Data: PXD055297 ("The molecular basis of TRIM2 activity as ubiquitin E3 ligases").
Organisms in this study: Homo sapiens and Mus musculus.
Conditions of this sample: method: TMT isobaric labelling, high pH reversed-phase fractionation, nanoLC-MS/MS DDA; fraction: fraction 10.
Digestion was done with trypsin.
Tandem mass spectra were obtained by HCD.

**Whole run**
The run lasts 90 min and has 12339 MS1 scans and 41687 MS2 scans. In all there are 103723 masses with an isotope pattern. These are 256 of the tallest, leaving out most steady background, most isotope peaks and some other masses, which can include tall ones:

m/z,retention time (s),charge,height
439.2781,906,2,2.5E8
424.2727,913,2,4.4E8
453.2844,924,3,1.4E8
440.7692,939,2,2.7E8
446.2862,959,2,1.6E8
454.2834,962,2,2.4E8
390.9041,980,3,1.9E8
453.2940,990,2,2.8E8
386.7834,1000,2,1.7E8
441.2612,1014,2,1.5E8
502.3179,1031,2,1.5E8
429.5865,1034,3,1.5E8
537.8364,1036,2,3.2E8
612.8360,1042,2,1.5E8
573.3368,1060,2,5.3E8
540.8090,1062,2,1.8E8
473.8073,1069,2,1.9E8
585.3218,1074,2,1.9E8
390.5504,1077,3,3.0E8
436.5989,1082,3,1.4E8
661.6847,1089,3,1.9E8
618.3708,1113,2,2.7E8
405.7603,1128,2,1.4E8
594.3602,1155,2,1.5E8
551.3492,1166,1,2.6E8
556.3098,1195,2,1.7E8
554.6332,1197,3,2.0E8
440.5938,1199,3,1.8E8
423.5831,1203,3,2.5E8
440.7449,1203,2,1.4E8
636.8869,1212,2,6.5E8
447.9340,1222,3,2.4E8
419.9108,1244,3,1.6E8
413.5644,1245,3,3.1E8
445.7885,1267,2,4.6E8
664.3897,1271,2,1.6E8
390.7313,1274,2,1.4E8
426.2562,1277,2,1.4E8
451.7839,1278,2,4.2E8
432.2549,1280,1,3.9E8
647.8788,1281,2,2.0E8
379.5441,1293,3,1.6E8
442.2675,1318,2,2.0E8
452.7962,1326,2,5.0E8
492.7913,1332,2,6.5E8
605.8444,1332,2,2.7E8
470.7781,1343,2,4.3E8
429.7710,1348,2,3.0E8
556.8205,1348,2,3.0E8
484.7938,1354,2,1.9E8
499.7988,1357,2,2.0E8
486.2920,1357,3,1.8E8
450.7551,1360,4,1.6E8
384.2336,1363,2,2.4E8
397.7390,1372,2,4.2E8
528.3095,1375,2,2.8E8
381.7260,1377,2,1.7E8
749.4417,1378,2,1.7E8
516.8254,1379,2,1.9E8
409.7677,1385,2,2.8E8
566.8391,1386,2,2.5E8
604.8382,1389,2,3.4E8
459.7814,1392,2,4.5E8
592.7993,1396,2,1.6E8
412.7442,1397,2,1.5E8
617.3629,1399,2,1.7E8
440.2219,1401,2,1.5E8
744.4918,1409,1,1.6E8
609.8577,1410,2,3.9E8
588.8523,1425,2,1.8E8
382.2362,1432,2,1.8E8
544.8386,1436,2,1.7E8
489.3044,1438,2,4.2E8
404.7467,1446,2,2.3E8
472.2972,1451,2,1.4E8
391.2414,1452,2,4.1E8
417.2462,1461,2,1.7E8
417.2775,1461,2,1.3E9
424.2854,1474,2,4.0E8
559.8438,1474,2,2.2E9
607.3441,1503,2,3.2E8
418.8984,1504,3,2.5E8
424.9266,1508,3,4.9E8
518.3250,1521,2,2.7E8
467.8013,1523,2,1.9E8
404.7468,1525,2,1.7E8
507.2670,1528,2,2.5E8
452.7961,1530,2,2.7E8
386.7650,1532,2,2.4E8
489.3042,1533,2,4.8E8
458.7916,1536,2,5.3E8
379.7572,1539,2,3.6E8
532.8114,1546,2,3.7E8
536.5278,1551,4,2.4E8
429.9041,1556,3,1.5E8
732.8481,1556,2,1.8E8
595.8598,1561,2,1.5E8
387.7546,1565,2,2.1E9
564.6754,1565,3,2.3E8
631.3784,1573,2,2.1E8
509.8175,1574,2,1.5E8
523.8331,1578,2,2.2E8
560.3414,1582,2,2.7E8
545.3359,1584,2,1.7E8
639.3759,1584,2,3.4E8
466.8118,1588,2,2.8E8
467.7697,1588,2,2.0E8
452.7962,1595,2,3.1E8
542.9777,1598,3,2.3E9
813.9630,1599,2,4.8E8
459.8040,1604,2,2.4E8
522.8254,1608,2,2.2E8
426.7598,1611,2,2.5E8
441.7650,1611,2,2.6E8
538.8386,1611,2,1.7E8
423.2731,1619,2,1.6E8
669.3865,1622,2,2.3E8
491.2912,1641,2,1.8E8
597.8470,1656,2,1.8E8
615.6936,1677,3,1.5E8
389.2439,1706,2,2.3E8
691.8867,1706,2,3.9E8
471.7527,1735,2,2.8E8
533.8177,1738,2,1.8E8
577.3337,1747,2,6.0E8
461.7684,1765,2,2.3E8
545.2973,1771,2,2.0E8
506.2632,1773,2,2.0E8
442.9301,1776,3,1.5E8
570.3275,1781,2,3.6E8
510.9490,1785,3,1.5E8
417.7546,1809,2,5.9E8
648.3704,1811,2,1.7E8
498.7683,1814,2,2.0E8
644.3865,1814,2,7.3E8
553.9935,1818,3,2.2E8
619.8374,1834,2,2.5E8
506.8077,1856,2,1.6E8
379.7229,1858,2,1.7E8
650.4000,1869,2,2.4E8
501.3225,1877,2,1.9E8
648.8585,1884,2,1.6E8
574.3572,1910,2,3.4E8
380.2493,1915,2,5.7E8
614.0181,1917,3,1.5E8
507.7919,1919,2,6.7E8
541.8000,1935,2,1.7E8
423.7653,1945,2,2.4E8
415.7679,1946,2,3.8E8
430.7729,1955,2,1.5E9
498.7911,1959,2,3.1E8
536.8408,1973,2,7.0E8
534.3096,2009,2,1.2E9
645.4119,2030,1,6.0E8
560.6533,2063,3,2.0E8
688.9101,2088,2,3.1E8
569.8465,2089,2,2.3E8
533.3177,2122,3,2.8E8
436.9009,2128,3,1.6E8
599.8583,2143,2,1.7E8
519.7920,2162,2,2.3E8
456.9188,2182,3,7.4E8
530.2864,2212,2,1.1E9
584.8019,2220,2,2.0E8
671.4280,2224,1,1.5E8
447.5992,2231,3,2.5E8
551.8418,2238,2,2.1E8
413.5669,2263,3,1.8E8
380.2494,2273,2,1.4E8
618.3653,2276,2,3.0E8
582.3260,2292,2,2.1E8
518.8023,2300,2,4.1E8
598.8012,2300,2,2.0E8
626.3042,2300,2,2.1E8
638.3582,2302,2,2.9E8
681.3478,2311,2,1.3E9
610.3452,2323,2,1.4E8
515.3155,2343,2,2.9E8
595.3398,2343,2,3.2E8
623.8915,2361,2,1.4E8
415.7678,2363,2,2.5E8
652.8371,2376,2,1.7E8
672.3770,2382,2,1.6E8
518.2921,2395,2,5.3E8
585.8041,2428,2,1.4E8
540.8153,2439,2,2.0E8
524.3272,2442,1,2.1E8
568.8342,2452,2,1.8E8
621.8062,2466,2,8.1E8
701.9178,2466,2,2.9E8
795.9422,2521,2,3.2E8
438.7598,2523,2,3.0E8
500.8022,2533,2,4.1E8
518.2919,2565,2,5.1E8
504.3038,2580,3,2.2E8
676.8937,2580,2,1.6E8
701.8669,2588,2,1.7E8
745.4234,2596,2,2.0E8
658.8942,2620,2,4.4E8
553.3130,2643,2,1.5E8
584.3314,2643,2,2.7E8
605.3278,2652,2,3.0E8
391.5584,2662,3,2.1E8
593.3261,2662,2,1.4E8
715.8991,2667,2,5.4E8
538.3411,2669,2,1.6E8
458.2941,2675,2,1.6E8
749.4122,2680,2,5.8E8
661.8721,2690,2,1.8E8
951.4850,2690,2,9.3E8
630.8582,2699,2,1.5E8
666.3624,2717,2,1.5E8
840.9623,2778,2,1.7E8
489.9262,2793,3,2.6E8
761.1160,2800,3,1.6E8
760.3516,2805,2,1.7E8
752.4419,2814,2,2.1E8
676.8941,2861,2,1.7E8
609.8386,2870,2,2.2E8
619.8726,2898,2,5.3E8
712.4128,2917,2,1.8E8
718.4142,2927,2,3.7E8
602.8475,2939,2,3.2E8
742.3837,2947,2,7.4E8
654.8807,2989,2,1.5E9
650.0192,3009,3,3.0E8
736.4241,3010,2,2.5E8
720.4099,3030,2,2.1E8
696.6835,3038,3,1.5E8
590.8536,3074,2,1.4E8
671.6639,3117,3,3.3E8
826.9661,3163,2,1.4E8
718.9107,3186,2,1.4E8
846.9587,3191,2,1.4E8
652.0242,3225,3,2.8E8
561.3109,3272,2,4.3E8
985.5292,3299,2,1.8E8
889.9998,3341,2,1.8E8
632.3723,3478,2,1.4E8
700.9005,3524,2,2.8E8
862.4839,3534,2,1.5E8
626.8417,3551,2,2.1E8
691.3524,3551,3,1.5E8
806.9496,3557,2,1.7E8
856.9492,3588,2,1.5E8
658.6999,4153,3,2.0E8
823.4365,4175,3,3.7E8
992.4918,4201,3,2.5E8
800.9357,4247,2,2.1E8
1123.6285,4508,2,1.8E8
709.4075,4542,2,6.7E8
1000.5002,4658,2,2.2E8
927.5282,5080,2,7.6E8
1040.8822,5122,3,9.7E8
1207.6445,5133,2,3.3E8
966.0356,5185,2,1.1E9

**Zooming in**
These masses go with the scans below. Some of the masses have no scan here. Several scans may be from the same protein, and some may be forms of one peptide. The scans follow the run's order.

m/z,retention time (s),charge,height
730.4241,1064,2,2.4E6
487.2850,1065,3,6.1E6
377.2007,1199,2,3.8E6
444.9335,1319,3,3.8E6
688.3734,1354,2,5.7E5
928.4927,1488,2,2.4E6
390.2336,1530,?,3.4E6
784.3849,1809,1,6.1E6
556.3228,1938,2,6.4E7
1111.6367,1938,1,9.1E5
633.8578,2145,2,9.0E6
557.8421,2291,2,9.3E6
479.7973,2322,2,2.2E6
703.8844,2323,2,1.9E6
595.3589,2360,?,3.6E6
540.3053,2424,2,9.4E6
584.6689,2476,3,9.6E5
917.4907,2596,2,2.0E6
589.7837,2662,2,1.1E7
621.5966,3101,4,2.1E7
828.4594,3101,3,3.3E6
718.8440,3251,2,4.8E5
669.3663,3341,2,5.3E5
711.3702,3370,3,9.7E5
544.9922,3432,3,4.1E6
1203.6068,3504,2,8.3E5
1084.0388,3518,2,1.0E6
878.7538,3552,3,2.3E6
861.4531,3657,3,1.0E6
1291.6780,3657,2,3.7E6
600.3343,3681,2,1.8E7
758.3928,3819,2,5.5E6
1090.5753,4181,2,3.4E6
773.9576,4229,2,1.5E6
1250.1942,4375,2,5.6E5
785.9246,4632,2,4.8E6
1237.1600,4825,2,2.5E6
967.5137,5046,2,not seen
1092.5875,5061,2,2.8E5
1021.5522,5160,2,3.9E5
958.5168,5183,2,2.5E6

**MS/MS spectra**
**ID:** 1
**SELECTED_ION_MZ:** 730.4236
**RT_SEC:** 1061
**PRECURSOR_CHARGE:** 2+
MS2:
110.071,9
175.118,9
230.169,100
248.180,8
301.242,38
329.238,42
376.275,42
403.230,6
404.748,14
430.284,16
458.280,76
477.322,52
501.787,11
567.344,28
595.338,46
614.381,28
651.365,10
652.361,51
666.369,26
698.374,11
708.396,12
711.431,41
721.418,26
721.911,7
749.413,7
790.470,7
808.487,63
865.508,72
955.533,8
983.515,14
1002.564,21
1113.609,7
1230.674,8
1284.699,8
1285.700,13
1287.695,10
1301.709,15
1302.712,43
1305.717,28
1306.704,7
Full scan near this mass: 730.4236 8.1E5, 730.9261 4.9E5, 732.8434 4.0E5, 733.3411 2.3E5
Peptide candidates:
1. (+229.16)-VEHGPPHTK(+229.16): 0.99
Peak identities:
  110.071 immonium H
  230.169 whole tag
  301.242 a1
  329.238 b1
  376.275 y1
  404.748 y5^2
  430.284 a2
  458.280 b2
  477.322 y2
  501.787 y7^2
  567.344 a3
  595.338 b3
  614.381 y3
  652.361 b4
  711.431 y4
  721.418 p-18^2
  721.911 p-17^2
  749.413 b5
  790.470 y5-18
  808.487 y5
  865.508 y6
  955.533 a7
  983.515 b7
  1002.564 y7

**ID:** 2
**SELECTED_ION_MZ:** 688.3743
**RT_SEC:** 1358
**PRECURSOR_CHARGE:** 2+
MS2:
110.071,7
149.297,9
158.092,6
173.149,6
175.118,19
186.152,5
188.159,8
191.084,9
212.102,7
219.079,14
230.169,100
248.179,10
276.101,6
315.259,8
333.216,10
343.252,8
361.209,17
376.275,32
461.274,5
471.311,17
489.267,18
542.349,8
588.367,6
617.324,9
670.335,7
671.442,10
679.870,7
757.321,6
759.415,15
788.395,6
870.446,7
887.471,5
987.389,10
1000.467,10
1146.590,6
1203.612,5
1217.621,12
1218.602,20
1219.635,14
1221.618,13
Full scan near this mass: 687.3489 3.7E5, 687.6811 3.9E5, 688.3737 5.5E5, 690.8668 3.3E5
Peptide candidates:
1. (+229.16)-MQQGGGPDK(+229.16): 0.99
Peak identities:
  212.102 internal-GGP
  230.169 whole tag
  333.216 a1
  361.209 b1
  376.275 y1
  461.274 a2
  489.267 b2
  617.324 b3
  759.415 y6
  788.395 b6
  870.446 y7-17
  887.471 y7
  1000.467 b8

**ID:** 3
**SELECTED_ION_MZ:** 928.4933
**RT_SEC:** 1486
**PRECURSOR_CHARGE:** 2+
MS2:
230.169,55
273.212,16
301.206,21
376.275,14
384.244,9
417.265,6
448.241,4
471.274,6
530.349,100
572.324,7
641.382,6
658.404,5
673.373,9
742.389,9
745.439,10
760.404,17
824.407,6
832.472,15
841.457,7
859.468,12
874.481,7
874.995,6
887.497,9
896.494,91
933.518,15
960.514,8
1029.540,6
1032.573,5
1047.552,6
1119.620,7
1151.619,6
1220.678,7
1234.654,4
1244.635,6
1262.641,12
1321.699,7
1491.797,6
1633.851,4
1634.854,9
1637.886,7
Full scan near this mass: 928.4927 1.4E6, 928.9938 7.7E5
Peptide candidates:
1. (+229.16)-AM(+15.99)STTSVTSSQPGK(+229.16): 0.99
Peak identities:
  230.169 whole tag
  273.212 a1
  301.206 b1
  376.275 y1
  384.244 b2-64
  448.241 b2
  471.274 b3-64
  530.349 y3
  572.324 b4-64
  641.382 y4-17
  658.404 y4
  673.373 b5-64
  745.439 y5
  760.404 b6-64
  824.407 b6
  832.472 y6
  859.468 b7-64
  896.494 p-64^2
  933.518 y7
  960.514 b8-64
  1032.573 y8
  1047.552 b9-64
  1119.620 y9
  1220.678 y10
  1262.641 b11-64
  1321.699 y11

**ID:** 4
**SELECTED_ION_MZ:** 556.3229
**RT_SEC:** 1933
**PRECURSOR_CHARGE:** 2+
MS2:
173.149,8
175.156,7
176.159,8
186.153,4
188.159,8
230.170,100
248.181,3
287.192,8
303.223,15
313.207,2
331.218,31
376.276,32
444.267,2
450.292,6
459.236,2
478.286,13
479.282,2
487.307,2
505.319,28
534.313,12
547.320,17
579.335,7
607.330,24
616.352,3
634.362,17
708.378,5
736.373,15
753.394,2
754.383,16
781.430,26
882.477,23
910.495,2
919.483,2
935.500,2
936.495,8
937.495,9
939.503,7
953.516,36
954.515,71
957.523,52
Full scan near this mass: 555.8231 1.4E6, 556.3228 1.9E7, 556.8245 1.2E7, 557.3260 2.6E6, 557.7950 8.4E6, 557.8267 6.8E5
Peptide candidates:
1. (+229.16)-TTTTFRR: 0.95
Peak identities:
  230.170 whole tag
  303.223 a1
  313.207 y2-18
  331.218 b1
  478.286 y3
  505.319 a3
  547.320 p-18^2
  579.335 y4
  616.352 b4-18
  634.362 b4
  781.430 b5

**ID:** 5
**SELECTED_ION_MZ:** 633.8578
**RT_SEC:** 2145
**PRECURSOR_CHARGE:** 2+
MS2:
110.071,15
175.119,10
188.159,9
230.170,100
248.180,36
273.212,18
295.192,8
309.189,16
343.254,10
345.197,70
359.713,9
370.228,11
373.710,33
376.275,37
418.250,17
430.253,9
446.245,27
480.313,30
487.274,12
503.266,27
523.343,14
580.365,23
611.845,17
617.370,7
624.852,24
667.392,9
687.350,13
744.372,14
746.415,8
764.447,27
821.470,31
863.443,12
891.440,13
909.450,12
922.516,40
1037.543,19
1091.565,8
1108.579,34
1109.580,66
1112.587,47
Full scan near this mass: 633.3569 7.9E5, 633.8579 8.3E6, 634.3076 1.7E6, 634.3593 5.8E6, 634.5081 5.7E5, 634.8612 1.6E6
Peptide candidates:
1. (+229.16)-DTGPSGFK(+229.16): 0.99
Peak identities:
  230.170 whole tag
  345.197 b1
  376.275 y1
  418.250 a2
  446.245 b2
  503.266 b3
  523.343 y2
  580.365 y3
  624.852 p-18^2
  667.392 y4
  687.350 b5
  744.372 b6
  764.447 y5
  821.470 y6
  863.443 a7
  891.440 b7
  922.516 y7

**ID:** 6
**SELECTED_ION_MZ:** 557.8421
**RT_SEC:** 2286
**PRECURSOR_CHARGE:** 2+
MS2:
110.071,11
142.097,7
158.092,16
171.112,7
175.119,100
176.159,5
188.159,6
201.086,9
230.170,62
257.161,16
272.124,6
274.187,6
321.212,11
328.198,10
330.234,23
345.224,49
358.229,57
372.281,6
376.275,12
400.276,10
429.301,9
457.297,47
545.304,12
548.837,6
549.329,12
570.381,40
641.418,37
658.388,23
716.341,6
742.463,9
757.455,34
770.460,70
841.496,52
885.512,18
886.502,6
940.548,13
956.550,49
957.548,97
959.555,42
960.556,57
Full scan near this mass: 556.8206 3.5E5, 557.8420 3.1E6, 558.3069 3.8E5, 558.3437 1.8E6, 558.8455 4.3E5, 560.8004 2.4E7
Peptide candidates:
1. (+229.16)-QVIAEAVR: 0.99
Peak identities:
  158.092 y1-17
  171.112 internal-AV
  175.119 y1
  201.086 internal-AE
  230.170 whole tag
  257.161 y2-17
  272.124 internal-AEA
  274.187 y2
  328.198 y3-17
  330.234 a1
  345.224 y3
  358.229 b1
  429.301 a2
  457.297 b2
  545.304 y5
  548.837 p-18^2
  549.329 p-17^2
  570.381 b3
  641.418 b4
  658.388 y6
  742.463 a5
  757.455 y7
  770.460 b5
  841.496 b6

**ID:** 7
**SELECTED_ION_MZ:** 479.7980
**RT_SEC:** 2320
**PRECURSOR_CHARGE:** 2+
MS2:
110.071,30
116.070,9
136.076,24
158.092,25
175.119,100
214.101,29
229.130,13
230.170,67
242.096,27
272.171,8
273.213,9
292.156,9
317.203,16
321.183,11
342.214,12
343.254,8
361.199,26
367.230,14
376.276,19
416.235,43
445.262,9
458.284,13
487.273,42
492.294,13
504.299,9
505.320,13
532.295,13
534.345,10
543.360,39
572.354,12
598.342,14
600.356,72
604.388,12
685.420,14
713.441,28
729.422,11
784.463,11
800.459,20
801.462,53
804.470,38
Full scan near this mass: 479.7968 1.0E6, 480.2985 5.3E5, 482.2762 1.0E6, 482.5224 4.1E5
Peptide candidates:
1. (+229.16)-ADAILAR: 0.80
2. (+229.16)-ADALLAR: 0.10
Mass alone cannot separate the I and L versions.
Peak identities, assuming the first:
  158.092 y1-17
  175.119 y1
  229.130 y2-17
  230.170 whole tag
  273.213 a1
  321.183 y6-17^2
  342.214 y3-17
  416.235 b2
  487.273 b3
  543.360 y5
  600.356 b4
  713.441 b5

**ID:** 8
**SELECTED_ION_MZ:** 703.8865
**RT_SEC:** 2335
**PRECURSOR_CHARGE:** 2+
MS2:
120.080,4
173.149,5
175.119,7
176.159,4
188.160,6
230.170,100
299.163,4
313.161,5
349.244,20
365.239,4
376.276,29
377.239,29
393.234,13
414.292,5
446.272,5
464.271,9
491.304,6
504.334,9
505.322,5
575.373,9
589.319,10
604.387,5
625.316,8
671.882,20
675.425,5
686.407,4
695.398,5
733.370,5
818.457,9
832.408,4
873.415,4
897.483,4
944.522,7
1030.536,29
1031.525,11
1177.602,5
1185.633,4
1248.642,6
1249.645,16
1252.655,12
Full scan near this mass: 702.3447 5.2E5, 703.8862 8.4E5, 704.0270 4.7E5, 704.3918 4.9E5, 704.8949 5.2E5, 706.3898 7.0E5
Peptide candidates:
1. (+229.16)-FPDDQAQK(+229.16): 0.95
Peak identities:
  120.080 immonium F
  230.170 whole tag
  349.244 a1
  376.276 y1
  377.239 b1
  504.334 y2
  575.373 y3
  589.319 b3
  686.407 y4-17
  818.457 y5
  832.408 b5
  1030.536 y7

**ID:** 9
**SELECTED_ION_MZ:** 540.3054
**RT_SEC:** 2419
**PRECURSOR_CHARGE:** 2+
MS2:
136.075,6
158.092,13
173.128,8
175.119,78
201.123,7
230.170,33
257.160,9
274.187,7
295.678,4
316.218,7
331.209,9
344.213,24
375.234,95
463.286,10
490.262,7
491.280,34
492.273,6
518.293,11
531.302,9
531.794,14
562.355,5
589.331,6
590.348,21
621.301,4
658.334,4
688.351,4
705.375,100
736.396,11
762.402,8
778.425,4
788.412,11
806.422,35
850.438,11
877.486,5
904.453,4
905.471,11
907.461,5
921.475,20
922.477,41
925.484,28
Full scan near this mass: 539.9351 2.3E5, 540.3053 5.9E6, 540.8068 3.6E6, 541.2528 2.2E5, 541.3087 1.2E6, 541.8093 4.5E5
Peptide candidates:
1. (+229.16)-NFVDTVR: 0.99
Peak identities:
  158.092 y1-17
  173.128 internal-TV-28
  175.119 y1
  201.123 internal-TV
  230.170 whole tag
  257.160 y2-17
  274.187 y2
  316.218 a1
  344.213 b1
  375.234 y3
  463.286 a2
  490.262 y4
  491.280 b2
  531.302 p-18^2
  531.794 p-17^2
  562.355 a3
  589.331 y5
  590.348 b3
  688.351 b4-17
  705.375 b4
  736.396 y6
  778.425 a5
  788.412 b5-18
  806.422 b5

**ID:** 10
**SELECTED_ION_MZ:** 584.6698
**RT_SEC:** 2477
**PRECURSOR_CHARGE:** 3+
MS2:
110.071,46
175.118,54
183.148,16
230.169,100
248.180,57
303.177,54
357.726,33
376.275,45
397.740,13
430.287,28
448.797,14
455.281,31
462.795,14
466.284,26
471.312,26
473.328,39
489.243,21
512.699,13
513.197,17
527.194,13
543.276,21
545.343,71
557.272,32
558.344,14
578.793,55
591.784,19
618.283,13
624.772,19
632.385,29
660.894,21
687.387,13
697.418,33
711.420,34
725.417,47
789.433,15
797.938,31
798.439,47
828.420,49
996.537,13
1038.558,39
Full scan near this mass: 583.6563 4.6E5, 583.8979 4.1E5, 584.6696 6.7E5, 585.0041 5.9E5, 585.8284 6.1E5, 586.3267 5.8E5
Peptide candidates:
1. (+229.16)-SIQRPLPLEGEQR: 0.99
Peak identities:
  175.118 y1
  230.169 whole tag
  303.177 y2
  357.726 b4^2
  397.740 b5-17^2
  430.287 b2
  462.795 b6^2
  489.243 y4
  558.344 b3
  618.283 y5
  632.385 b9^2
  660.894 b10^2
  697.418 b4-17
  725.417 b11^2
  828.420 y7
  1038.558 y9

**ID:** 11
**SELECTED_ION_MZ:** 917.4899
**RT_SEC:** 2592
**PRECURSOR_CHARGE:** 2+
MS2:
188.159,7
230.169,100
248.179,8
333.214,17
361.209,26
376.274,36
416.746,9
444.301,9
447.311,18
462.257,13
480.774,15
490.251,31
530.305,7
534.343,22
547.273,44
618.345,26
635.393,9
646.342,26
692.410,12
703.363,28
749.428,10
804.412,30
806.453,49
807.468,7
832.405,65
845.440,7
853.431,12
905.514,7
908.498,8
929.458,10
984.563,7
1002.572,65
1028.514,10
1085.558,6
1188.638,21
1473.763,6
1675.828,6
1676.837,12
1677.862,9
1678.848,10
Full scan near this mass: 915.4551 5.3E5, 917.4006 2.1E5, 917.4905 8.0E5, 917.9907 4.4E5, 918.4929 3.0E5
Peptide candidates:
1. (+229.16)-MEGVGEPVGGGTSAK(+229.16): 0.99
Peak identities:
  230.169 whole tag
  333.214 a1
  361.209 b1
  376.274 y1
  447.311 y2
  462.257 a2
  490.251 b2
  534.343 y3
  547.273 b3
  618.345 a4
  635.393 y4
  646.342 b4
  692.410 y5
  703.363 b5
  749.428 y6
  804.412 a6
  806.453 y7
  832.405 b6
  905.514 y8
  929.458 b7
  984.563 y9-18
  1002.572 y9
  1028.514 b8
  1188.638 y11
  1473.763 y14

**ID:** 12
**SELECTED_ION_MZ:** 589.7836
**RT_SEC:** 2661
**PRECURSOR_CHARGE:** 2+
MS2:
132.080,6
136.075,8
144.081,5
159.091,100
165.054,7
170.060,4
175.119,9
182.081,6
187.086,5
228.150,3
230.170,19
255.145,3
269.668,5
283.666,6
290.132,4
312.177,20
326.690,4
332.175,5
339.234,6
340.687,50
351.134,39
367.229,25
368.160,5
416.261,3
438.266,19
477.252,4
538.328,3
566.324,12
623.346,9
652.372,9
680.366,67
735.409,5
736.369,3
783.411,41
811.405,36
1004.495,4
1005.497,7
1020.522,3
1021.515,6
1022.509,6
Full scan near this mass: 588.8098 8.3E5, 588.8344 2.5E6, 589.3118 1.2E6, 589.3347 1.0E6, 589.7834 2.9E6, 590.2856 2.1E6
Peptide candidates:
1. (+229.16)-HAQGGMWY: 0.99
Peak identities:
  136.075 immonium Y
  159.091 immonium W
  182.081 y1
  230.170 whole tag
  312.177 b4^2
  332.175 b5-17^2
  339.234 a1
  340.687 b5^2
  367.229 b1
  368.160 y2
  438.266 b2
  538.328 a3
  566.324 b3
  623.346 b4
  652.372 a5
  680.366 b5
  783.411 a6
  811.405 b6

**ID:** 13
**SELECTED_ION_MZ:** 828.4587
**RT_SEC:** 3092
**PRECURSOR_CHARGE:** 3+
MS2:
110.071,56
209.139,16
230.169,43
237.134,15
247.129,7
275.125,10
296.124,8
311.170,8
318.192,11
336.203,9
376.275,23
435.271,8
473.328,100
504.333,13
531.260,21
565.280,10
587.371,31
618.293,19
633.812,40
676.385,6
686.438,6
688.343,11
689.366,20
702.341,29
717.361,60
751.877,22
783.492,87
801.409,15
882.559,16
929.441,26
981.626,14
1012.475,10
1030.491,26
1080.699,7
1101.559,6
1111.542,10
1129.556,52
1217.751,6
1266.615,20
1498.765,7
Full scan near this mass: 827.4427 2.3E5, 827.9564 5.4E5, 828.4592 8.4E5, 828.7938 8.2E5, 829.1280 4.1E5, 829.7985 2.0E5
Peptide candidates:
1. (+229.16)-GEDSVPDTVHHVVVPVNPK(+229.16): 0.99
Peak identities:
  110.071 immonium H
  209.139 internal-VH-28
  230.169 whole tag
  237.134 internal-VH
  247.129 internal-HH-28
  275.125 internal-HH
  311.170 internal-PVN
  336.203 internal-HVV
  376.275 y1
  435.271 internal-HVVV
  473.328 y2
  531.260 b3
  587.371 y3
  618.293 b4
  633.812 b10^2
  686.438 y4
  689.366 a5
  702.341 b11^2
  717.361 b5
  751.877 b12^2
  783.492 y5
  801.409 b13^2
  882.559 y6
  929.441 b7
  981.626 y7
  1012.475 b8-18
  1030.491 b8
  1080.699 y8
  1101.559 a9
  1111.542 b9-18
  1129.556 b9
  1217.751 y9
  1266.615 b10

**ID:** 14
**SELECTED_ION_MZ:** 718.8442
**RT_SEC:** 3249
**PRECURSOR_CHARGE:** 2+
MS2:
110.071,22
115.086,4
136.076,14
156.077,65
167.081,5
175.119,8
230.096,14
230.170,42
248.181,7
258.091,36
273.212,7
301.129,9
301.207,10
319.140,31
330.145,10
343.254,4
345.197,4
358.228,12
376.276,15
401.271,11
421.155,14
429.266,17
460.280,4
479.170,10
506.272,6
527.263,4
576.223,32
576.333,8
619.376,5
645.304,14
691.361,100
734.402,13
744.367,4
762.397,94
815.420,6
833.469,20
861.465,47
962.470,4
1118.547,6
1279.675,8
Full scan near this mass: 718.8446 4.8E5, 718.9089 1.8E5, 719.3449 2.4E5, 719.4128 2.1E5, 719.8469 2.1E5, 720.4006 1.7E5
Peptide candidates:
1. (+229.16)-AGAFDAVPC(+57.02)YH: 0.99
Peak identities:
  110.071 immonium H
  136.076 immonium Y
  156.077 y1
  230.096 internal-PC(+57.02)-28
  230.170 whole tag
  258.091 internal-PC(+57.02)
  273.212 a1
  301.129 y2-18
  301.207 b1
  319.140 y2
  358.228 b2
  401.271 a3
  421.155 internal-PC(+57.02)Y
  429.266 b3
  479.170 y3
  576.223 y4
  576.333 b4
  691.361 b5
  734.402 a6
  762.397 b6
  833.469 a7
  861.465 b7
  1118.547 b9

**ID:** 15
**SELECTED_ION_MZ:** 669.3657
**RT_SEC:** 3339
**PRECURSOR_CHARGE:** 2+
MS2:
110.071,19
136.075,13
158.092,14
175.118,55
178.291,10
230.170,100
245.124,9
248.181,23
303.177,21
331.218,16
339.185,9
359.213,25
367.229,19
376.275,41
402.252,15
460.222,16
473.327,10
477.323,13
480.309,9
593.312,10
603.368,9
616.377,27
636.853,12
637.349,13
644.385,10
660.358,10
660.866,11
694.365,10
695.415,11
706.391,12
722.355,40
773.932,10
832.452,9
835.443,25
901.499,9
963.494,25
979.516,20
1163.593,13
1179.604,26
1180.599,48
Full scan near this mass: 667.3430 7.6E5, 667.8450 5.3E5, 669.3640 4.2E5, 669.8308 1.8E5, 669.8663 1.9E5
Peptide candidates:
1. (+229.16)-EFSEIQLSR: 0.99
Peak identities:
  158.092 y1-17
  175.118 y1
  230.170 whole tag
  245.124 y2-17
  331.218 a1
  359.213 b1
  593.312 b3
  616.377 y5
  660.358 p-18^2
  694.365 a4
  722.355 b4
  832.452 y7
  835.443 b5
  963.494 b6
  979.516 y8

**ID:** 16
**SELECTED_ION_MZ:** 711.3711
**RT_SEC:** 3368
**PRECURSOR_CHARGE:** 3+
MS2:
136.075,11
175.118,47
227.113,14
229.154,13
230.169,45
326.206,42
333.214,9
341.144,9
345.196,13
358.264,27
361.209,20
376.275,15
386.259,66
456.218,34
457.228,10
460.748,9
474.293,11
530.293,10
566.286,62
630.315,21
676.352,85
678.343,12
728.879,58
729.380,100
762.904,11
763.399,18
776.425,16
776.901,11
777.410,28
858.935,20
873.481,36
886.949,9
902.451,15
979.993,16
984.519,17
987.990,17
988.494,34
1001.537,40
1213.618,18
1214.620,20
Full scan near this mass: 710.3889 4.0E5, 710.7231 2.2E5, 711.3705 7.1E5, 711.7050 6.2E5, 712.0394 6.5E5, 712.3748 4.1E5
Peptide candidates:
1. (+229.16)-MLSDSRPDQPPVYLER: 0.99
Peak identities:
  136.075 immonium Y
  175.118 y1
  230.169 whole tag
  333.214 a1
  341.144 internal-PDQ
  361.209 b1
  456.218 internal-DSRP
  474.293 b2
  566.286 b8^2
  630.315 b9^2
  676.352 b4
  728.879 y12^2
  729.380 y12^2 13C
  776.425 y6
  776.901 b12^2
  873.481 y7
  902.451 b6-17
  984.519 y8-17
  1001.537 y8
  1213.618 y10
  1214.620 y10 13C

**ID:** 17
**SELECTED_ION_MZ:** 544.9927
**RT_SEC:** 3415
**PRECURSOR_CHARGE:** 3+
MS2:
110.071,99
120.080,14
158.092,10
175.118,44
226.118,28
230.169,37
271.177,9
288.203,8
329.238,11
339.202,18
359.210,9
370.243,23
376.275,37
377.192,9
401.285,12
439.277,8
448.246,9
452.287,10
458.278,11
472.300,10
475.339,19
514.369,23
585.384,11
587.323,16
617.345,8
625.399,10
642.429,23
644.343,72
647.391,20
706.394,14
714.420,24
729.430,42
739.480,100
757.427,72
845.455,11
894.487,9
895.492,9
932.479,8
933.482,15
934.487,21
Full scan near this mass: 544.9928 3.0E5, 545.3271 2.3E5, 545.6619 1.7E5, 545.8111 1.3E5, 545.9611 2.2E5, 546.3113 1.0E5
Peptide candidates:
1. (+229.16)-VEEGLHPQIIIR: 0.99
Peak identities:
  110.071 immonium H
  158.092 y1-17
  175.118 y1
  226.118 internal-PQ
  230.169 whole tag
  271.177 y2-17
  288.203 y2
  329.238 b1
  339.202 internal-PQI
  370.243 y6^2
  401.285 y3
  452.287 internal-PQII
  458.278 b2
  514.369 y4
  587.323 b3
  625.399 y5-17
  642.429 y5
  644.343 b4
  729.430 a5
  739.480 y6
  757.427 b5
  894.487 b6
  895.492 b6 13C

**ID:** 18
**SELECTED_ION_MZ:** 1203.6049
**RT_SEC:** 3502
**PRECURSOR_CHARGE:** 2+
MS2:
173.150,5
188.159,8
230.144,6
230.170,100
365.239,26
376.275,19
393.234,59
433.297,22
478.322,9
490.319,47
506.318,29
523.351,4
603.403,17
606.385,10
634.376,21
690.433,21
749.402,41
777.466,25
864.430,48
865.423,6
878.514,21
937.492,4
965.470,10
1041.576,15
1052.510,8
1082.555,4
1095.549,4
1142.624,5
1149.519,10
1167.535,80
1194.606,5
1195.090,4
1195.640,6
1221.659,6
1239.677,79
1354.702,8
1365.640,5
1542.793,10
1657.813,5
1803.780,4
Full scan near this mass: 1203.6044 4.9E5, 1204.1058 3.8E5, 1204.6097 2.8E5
Peptide candidates:
1. (+229.16)-YLQDDTSDPTYTSSLGGK(+229.16): 0.99
Peak identities:
  230.170 whole tag
  365.239 a1
  376.275 y1
  393.234 b1
  433.297 y2
  478.322 a2
  490.319 y3
  506.318 b2
  603.403 y4
  606.385 a3
  634.376 b3
  690.433 y5
  749.402 b4
  777.466 y6
  864.430 b5
  878.514 y7
  965.470 b6
  1041.576 y8
  1052.510 b7
  1142.624 y9
  1149.519 b8-18
  1167.535 b8
  1194.606 p-18^2
  1195.090 p-17^2
  1221.659 y10-18
  1239.677 y10
  1354.702 y11
  1365.640 b10
  1542.793 y13
  1657.813 y14

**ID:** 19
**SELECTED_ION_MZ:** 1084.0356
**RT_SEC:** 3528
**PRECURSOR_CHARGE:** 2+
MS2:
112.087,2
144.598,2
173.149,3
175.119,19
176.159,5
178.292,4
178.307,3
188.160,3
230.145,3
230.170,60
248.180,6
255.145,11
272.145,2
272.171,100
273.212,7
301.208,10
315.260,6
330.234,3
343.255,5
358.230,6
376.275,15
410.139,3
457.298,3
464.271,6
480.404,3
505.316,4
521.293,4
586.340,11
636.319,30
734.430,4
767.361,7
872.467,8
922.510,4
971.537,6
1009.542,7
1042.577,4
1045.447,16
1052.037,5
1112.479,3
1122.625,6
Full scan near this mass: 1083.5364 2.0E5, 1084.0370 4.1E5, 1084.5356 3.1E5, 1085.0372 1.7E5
Peptide candidates:
1. (+229.16)-AYGDMYDLSTSTQEK(+229.16): 0.99
Peak identities:
  230.170 whole tag
  273.212 a1
  301.208 b1
  376.275 y1
  410.139 internal-DMY
  464.271 b2
  505.316 y2
  521.293 b3
  636.319 b4
  734.430 y4
  767.361 b5
  922.510 y6
  1009.542 y7
  1045.447 b7
  1122.625 y8

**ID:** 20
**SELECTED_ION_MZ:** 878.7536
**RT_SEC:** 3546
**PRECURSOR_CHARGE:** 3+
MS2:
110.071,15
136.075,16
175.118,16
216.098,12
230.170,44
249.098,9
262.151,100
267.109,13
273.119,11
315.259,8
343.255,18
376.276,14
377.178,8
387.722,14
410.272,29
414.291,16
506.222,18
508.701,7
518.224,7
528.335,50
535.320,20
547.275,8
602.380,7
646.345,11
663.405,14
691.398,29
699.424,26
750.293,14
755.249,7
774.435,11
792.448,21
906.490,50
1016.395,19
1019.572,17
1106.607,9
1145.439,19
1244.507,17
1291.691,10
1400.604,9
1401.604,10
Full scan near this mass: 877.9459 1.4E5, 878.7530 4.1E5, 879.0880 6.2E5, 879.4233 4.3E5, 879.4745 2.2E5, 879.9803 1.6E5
Peptide candidates:
1. (+229.16)-LANYTNLSQGVVEHEEDEDSR: 0.99
Peak identities:
  110.071 immonium H
  136.075 immonium Y
  175.118 y1
  216.098 internal-TN
  230.170 whole tag
  249.098 internal-EH-18
  262.151 y2
  267.109 internal-EH
  273.119 internal-SQG
  315.259 a1
  343.255 b1
  377.178 y3
  414.291 b2
  506.222 y4
  508.701 y8^2
  528.335 b3
  663.405 a4
  691.398 b4
  750.293 y6
  774.435 b5-18
  792.448 b5
  906.490 b6
  1016.395 y8
  1019.572 b7
  1106.607 b8
  1145.439 y9
  1244.507 y10
  1291.691 b10
  1400.604 y12
  1401.604 y12 13C

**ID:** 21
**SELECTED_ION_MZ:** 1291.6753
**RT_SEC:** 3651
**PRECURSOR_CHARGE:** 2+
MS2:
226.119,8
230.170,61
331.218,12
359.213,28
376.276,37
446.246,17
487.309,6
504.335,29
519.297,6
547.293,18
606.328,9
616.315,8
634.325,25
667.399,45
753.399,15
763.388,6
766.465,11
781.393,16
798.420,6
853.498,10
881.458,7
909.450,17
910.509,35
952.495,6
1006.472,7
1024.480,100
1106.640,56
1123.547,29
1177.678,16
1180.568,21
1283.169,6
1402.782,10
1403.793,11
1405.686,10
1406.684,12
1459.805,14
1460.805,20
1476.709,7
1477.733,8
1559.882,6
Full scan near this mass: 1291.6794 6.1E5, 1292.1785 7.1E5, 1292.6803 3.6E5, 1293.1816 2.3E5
Peptide candidates:
1. (+229.16)-ESTSFQDVGPQAPVGSVYQK(+229.16): 0.99
Peak identities:
  226.119 internal-PQ
  230.170 whole tag
  331.218 a1
  359.213 b1
  376.276 y1
  446.246 b2
  487.309 y2-17
  504.335 y2
  519.297 a3
  547.293 b3
  606.328 a4
  616.315 b4-18
  634.325 b4
  667.399 y3
  753.399 a5
  763.388 b5-18
  766.465 y4
  781.393 b5
  853.498 y5
  881.458 a6
  909.450 b6
  1006.472 b7-18
  1024.480 b7
  1106.640 y8
  1123.547 b8
  1177.678 y9
  1180.568 b9
  1283.169 p-17^2
  1402.782 y11
  1403.793 y11 13C
  1405.686 b11
  1406.684 b11 13C
  1459.805 y12
  1460.805 y12 13C
  1476.709 b12

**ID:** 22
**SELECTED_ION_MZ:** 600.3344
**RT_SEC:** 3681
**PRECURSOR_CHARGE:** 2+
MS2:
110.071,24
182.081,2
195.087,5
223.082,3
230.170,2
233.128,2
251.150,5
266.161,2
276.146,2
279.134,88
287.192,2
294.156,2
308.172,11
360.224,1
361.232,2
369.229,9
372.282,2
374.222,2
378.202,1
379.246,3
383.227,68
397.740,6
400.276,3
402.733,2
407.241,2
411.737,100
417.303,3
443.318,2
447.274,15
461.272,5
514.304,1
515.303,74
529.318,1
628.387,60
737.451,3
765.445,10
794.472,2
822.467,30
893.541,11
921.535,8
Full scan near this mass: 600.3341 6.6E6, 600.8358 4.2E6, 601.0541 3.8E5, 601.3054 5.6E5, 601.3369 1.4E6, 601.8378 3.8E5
Peptide candidates:
1. (+229.16)-GIDIHGVPY: 0.99
Peak identities:
  110.071 immonium H
  182.081 y1
  195.087 internal-HG
  230.170 whole tag
  251.150 internal-IH
  279.134 y2
  287.192 b1
  294.156 internal-HGV
  308.172 internal-IHG
  372.282 a2
  374.222 b5-18^2
  378.202 y3
  383.227 b5^2
  400.276 b2
  402.733 b6-18^2
  407.241 internal-IHGV
  411.737 b6^2
  461.272 b7^2
  515.303 b3
  628.387 b4
  737.451 a5
  765.445 b5
  794.472 a6
  822.467 b6
  893.541 a7
  921.535 b7

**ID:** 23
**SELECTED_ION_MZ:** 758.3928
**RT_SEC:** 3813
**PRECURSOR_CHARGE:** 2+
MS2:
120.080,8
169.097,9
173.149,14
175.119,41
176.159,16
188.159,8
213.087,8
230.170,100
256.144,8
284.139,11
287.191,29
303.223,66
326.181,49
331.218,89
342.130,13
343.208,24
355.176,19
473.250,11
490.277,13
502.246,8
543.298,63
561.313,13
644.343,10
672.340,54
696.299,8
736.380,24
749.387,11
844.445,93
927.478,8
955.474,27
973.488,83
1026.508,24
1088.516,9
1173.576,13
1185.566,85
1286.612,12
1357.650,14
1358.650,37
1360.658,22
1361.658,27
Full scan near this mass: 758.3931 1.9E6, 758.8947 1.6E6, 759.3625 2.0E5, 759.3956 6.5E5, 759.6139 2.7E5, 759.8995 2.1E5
Peptide candidates:
1. (+229.16)-TPDEPWAFPAR: 0.99
Peak identities:
  120.080 immonium F
  169.097 internal-PA
  175.119 y1
  213.087 internal-PD
  230.170 whole tag
  256.144 internal-PW-28
  284.139 internal-PW
  303.223 a1
  326.181 y3-17
  331.218 b1
  342.130 internal-PDE
  343.208 y3
  355.176 internal-PWA
  473.250 y4-17
  490.277 y4
  502.246 internal-PWAF
  543.298 b3
  561.313 y5
  644.343 a4
  672.340 b4
  696.299 internal-PDEPWA
  749.387 p-18^2
  844.445 y7
  927.478 a6
  955.474 b6
  973.488 y8
  1026.508 b7
  1088.516 y9
  1173.576 b8
  1185.566 y10

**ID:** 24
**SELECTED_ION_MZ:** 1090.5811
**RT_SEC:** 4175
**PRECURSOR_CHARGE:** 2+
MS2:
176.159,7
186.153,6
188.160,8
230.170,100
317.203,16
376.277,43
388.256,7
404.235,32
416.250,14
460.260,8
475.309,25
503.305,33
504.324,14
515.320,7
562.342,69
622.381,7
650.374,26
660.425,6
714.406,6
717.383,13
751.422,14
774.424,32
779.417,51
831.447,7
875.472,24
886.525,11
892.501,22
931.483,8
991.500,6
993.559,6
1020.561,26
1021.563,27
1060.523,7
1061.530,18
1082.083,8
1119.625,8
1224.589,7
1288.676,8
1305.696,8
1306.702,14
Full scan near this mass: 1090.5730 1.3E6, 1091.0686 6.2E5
Peptide candidates:
1. (+229.16)-SSVFELQVADTPDGEK(+229.16): 0.99
Peak identities:
  230.170 whole tag
  317.203 b1
  376.277 y1
  404.235 b2
  475.309 a3
  503.305 b3
  562.342 y3
  622.381 a4
  650.374 b4
  751.422 a5
  774.424 y5
  779.417 b5
  875.472 y6
  892.501 b6
  1020.561 b7
  1021.563 b7 13C
  1061.530 y8
  1119.625 b8
  1305.696 b10

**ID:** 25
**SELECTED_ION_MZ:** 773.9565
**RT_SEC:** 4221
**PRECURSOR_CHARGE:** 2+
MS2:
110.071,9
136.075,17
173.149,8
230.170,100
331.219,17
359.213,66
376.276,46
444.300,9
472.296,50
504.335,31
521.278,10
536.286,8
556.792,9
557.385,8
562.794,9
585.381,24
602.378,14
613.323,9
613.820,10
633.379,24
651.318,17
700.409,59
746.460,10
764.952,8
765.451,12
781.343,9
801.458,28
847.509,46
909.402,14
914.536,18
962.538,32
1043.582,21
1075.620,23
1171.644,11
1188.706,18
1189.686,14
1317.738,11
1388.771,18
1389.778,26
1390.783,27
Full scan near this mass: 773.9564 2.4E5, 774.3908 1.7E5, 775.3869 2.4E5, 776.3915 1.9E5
Peptide candidates:
1. (+229.16)-ELIDTLEQK(+229.16): 0.99
Peak identities:
  230.170 whole tag
  331.219 a1
  359.213 b1
  376.276 y1
  444.300 a2
  472.296 b2
  504.335 y2
  557.385 a3
  585.381 b3
  633.379 y3
  700.409 b4
  746.460 y4
  764.952 p-18^2
  765.451 p-17^2
  801.458 b5
  847.509 y5
  914.536 b6
  962.538 y6
  1043.582 b7
  1075.620 y7
  1171.644 b8
  1188.706 y8

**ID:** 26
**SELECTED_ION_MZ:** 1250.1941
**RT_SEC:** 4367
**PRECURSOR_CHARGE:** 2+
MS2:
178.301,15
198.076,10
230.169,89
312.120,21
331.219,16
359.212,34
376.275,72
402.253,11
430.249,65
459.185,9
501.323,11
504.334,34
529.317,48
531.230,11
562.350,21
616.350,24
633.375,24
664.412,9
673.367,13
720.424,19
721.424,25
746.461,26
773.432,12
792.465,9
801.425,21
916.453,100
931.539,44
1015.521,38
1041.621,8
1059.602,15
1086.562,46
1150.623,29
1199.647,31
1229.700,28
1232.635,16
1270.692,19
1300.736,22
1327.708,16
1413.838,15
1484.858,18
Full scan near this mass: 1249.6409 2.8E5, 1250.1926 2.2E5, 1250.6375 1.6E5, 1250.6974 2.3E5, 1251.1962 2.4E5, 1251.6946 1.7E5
Peptide candidates:
1. (+229.16)-EAVSGQDVALAGLQGQLEQK(+229.16): 0.99
Peak identities:
  230.169 whole tag
  331.219 a1
  359.212 b1
  376.275 y1
  402.253 a2
  430.249 b2
  501.323 a3
  504.334 y2
  529.317 b3
  616.350 b4
  633.375 y3
  673.367 b5
  746.461 y4
  773.432 a6
  792.465 y13^2
  801.425 b6
  916.453 b7
  931.539 y6
  1015.521 b8
  1059.602 y7
  1086.562 b9
  1199.647 b10
  1229.700 y9
  1270.692 b11
  1300.736 y10
  1327.708 b12
  1413.838 y11
  1484.858 y12

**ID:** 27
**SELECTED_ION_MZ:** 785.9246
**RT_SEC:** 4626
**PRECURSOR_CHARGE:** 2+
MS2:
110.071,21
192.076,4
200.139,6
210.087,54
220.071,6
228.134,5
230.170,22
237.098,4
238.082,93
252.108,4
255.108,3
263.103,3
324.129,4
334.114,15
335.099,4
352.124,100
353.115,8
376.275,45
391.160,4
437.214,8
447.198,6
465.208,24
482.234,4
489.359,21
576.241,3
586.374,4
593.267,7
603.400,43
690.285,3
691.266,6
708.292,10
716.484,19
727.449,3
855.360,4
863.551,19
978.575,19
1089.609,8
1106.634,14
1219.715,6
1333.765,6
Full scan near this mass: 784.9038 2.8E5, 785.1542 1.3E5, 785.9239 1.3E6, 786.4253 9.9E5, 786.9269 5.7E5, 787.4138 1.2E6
Peptide candidates: unassigned

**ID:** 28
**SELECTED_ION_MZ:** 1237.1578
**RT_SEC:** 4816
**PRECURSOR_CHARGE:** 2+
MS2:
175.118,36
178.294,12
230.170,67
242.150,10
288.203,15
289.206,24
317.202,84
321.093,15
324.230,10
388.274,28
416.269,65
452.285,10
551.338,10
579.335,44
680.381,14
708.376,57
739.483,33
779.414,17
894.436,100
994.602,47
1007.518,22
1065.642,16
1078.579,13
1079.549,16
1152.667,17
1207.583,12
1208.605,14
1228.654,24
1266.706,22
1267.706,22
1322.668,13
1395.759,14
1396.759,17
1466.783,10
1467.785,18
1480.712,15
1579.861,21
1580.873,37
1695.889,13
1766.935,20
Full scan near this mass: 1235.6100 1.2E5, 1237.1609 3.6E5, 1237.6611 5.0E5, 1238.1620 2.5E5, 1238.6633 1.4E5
Peptide candidates:
1. (+229.16)-SVYEADLAENSAPGTPILQLR: 0.99
Peak identities:
  175.118 y1
  230.170 whole tag
  242.150 internal-LQ
  288.203 y2
  289.206 a1
  317.202 b1
  324.230 internal-PIL
  388.274 a2
  416.269 b2
  452.285 internal-PILQ
  551.338 a3
  579.335 b3
  680.381 a4
  708.376 b4
  739.483 y6
  779.414 b5
  894.436 b6
  994.602 y9
  1007.518 b7
  1065.642 y10
  1078.579 b8
  1152.667 y11
  1207.583 b9
  1228.654 p-17^2
  1266.706 y12
  1267.706 y12 13C
  1395.759 y13
  1396.759 y13 13C
  1466.783 y14
  1467.785 y14 13C
  1579.861 y15
  1580.873 y15 13C

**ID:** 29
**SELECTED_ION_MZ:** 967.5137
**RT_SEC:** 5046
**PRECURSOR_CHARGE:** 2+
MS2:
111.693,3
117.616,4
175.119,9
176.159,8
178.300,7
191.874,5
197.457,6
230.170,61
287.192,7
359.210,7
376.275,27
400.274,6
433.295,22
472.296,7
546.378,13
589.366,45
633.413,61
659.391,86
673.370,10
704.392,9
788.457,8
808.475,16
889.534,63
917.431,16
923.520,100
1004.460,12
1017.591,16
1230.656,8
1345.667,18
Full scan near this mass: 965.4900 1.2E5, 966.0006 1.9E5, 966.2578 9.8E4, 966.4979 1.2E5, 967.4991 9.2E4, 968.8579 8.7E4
Peptide candidates:
1. (+229.16)-GLGTDEDSILN(+0.98)LLTSR: 0.99
Peak identities:
  175.119 y1
  230.170 whole tag
  287.192 b1
  400.274 b2
  589.366 y5
  673.370 b5
  704.392 y6
  917.431 b7
  1017.591 y9
  1345.667 b11

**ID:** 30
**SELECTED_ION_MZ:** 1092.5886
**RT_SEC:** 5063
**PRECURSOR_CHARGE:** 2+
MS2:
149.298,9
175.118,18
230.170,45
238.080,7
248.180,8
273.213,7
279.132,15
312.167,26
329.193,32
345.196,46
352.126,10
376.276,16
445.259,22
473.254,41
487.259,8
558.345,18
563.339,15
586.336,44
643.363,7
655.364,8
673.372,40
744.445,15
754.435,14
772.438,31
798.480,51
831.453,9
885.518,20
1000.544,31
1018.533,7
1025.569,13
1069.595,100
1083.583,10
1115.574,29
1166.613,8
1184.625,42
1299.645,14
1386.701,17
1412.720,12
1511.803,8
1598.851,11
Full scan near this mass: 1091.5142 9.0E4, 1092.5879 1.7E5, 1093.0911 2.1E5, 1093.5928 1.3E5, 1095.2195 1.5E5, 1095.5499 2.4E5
Peptide candidates:
1. (+229.16)-DQLSVLDN(+0.98)GVDIVVGTPGR: 0.99
Peak identities:
  175.118 y1
  230.170 whole tag
  312.167 y3-17
  329.193 y3
  345.196 b1
  445.259 a2
  473.254 b2
  487.259 y5
  558.345 a3
  586.336 b3
  655.364 b4-18
  673.372 b4
  744.445 a5
  754.435 b5-18
  772.438 b5
  798.480 y8
  885.518 b6
  1000.544 b7
  1069.595 y11
  1083.583 p-18^2
  1115.574 b8
  1166.613 y12-18
  1184.625 y12
  1299.645 y13
  1386.701 b11
  1412.720 y14
  1511.803 y15
  1598.851 b13

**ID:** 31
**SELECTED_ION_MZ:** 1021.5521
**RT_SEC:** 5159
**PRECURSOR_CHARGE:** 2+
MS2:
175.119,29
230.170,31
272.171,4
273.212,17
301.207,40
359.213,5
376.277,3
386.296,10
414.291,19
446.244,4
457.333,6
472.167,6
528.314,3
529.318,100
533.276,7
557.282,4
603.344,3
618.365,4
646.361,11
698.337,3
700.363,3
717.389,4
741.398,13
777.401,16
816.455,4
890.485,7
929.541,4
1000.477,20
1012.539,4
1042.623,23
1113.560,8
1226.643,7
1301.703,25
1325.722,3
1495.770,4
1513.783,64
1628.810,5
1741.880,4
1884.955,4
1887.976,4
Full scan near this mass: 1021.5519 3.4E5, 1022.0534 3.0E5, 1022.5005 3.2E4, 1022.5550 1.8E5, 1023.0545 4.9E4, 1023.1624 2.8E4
Peptide candidates:
1. (+229.16)-AIDPDSGDILVNTVLDR: 0.99
Peak identities:
  175.119 y1
  230.170 whole tag
  273.212 a1
  301.207 b1
  386.296 a2
  414.291 b2
  472.167 internal-PDSGD
  529.318 b3
  603.344 y5
  700.363 y6-17
  717.389 y6
  741.398 b5
  816.455 y7
  929.541 y8
  1000.477 b8
  1012.539 p-18^2
  1042.623 y9
  1113.560 b9
  1226.643 b10
  1301.703 y12
  1325.722 b11
  1495.770 y14-18
  1513.783 y14
  1628.810 y15
  1741.880 y16

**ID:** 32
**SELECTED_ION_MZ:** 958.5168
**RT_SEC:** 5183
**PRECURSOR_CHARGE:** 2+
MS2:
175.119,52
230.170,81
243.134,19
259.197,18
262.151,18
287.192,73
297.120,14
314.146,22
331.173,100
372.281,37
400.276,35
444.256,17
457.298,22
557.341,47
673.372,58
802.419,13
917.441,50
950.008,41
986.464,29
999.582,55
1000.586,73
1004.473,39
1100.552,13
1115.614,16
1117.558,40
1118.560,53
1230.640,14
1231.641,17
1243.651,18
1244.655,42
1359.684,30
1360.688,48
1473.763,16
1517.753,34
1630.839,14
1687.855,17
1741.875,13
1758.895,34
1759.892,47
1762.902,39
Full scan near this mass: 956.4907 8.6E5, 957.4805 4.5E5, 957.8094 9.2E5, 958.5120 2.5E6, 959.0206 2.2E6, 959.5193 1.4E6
Peptide candidates:
1. (+229.16)-GLGTDEDSILN(-17.03)LLTSR: 0.35
Peak identities:
  175.119 y1
  230.170 whole tag
  259.197 a1
  262.151 y2
  287.192 b1
  372.281 a2
  400.276 b2
  457.298 b3
  673.372 b5
  802.419 b6
  917.441 b7
  986.464 b8-18
  999.582 y9
  1004.473 b8
  1117.558 b9
  1118.560 b9 13C
  1230.640 b10
  1231.641 b10 13C
  1243.651 y11

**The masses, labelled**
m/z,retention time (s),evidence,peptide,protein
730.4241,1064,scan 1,(+229.16)-VEHGPPHTK(+229.16),Slc12a7
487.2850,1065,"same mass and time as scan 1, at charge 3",(+229.16)-VEHGPPHTK(+229.16),Slc12a7
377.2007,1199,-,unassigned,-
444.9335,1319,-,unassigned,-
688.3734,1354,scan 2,(+229.16)-MQQGGGPDK(+229.16),Ddx1
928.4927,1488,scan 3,(+229.16)-AM(+15.99)STTSVTSSQPGK(+229.16),Dbnl
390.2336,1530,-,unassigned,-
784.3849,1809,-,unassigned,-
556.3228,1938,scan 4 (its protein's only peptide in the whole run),(+229.16)-TTTTFRR,Kiaa1210 (rests on one peptide)
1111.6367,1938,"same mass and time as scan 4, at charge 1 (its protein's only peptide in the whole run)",(+229.16)-TTTTFRR,Kiaa1210 (rests on one peptide)
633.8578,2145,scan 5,(+229.16)-DTGPSGFK(+229.16),Slc12a7
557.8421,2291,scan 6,(+229.16)-QVIAEAVR,Cct7
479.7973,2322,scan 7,(+229.16)-ADAILAR (I or L uncertain),Golga4 (or a close relative)
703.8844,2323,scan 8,(+229.16)-FPDDQAQK(+229.16),Golga4
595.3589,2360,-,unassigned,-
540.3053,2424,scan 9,(+229.16)-NFVDTVR,Slc12a7
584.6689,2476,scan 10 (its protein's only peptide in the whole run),(+229.16)-SIQRPLPLEGEQR,N4bp2l2 (rests on one peptide)
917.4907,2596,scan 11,(+229.16)-MEGVGEPVGGGTSAK(+229.16),Golga4
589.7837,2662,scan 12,(+229.16)-HAQGGMWY,Cct7
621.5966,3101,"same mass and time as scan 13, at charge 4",(+229.16)-GEDSVPDTVHHVVVPVNPK(+229.16),Ddx1
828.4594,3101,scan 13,(+229.16)-GEDSVPDTVHHVVVPVNPK(+229.16),Ddx1
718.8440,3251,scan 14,(+229.16)-AGAFDAVPC(+57.02)YH,Mthfd1l
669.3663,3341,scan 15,(+229.16)-EFSEIQLSR,Mthfd1l
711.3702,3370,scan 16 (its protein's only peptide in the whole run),(+229.16)-MLSDSRPDQPPVYLER,Chst10 (rests on one peptide)
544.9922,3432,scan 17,(+229.16)-VEEGLHPQIIIR,Cct7
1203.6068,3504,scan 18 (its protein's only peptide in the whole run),(+229.16)-YLQDDTSDPTYTSSLGGK(+229.16),Ephb1 (rests on one peptide)
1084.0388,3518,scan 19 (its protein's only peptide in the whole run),(+229.16)-AYGDMYDLSTSTQEK(+229.16),Rmdn2 (rests on one peptide)
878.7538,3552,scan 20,(+229.16)-LANYTNLSQGVVEHEEDEDSR,Slc12a7
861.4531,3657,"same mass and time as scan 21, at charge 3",(+229.16)-ESTSFQDVGPQAPVGSVYQK(+229.16),Dbnl
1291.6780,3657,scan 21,(+229.16)-ESTSFQDVGPQAPVGSVYQK(+229.16),Dbnl
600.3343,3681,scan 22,(+229.16)-GIDIHGVPY,Ddx1
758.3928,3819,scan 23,(+229.16)-TPDEPWAFPAR,Snd1
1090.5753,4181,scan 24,(+229.16)-SSVFELQVADTPDGEK(+229.16),Pcdh7
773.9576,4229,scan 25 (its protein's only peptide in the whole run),(+229.16)-ELIDTLEQK(+229.16),Trim59 (rests on one peptide)
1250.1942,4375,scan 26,(+229.16)-EAVSGQDVALAGLQGQLEQK(+229.16),Golga4
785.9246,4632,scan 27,unassigned,-
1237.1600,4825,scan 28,(+229.16)-SVYEADLAENSAPGTPILQLR,Pcdh7
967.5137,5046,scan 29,(+229.16)-GLGTDEDSILN(+0.98)LLTSR,Anxa5
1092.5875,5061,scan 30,(+229.16)-DQLSVLDN(+0.98)GVDIVVGTPGR,Ddx1
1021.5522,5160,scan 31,(+229.16)-AIDPDSGDILVNTVLDR,Pcdh7
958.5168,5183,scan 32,(+229.16)-GLGTDEDSILN(-17.03)LLTSR (only a guess),"Anxa5, if the peptide is right"

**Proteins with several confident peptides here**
- Scans 1, 5, 9 and 20: 4 peptides of Solute carrier family 12 member 7 (Slc12a7, Q9WVL3). These scans cover residues 89-109, 680-688, 810-816 and 995-1002 of its 1083 residues.
- Scans 2, 13, 22 and 30: 4 peptides of ATP-dependent RNA helicase DDX1 (Ddx1, Q91VR5). These scans cover residues 331-349, 433-451, 527-535 and 578-586 of its 740 residues.
- Scans 3 and 21: 2 peptides of Drebrin-like protein (Dbnl, Q62418). These scans cover residues 145-164 and 275-288 of its 436 residues.
- Scans 6, 12 and 17: 3 peptides of T-complex protein 1 subunit eta (Cct7, P80313). These scans cover residues 30-37, 112-123 and 468-475 of its 544 residues.
- Scans 7, 8, 11 and 26: 4 peptides of Golgin subfamily A member 4 (Golga4, Q91VW5). These scans cover residues 285-299, 1114-1133, 1258-1264 and 2214-2221 of its 2238 residues. 1 of the peptides could also come from a close relative.
- Scans 14 and 15: 2 peptides of Monofunctional C1-tetrahydrofolate synthase, mitochondrial (Mthfd1l, Q3V3R1). These scans cover residues 530-538 and 819-829 of its 977 residues.
- Scans 24, 28 and 31: 3 peptides of Protocadherin 7 (Pcdh7, A0A0A6YY83). These scans cover residues 241-256, 311-331 and 583-599 of its 1255 residues.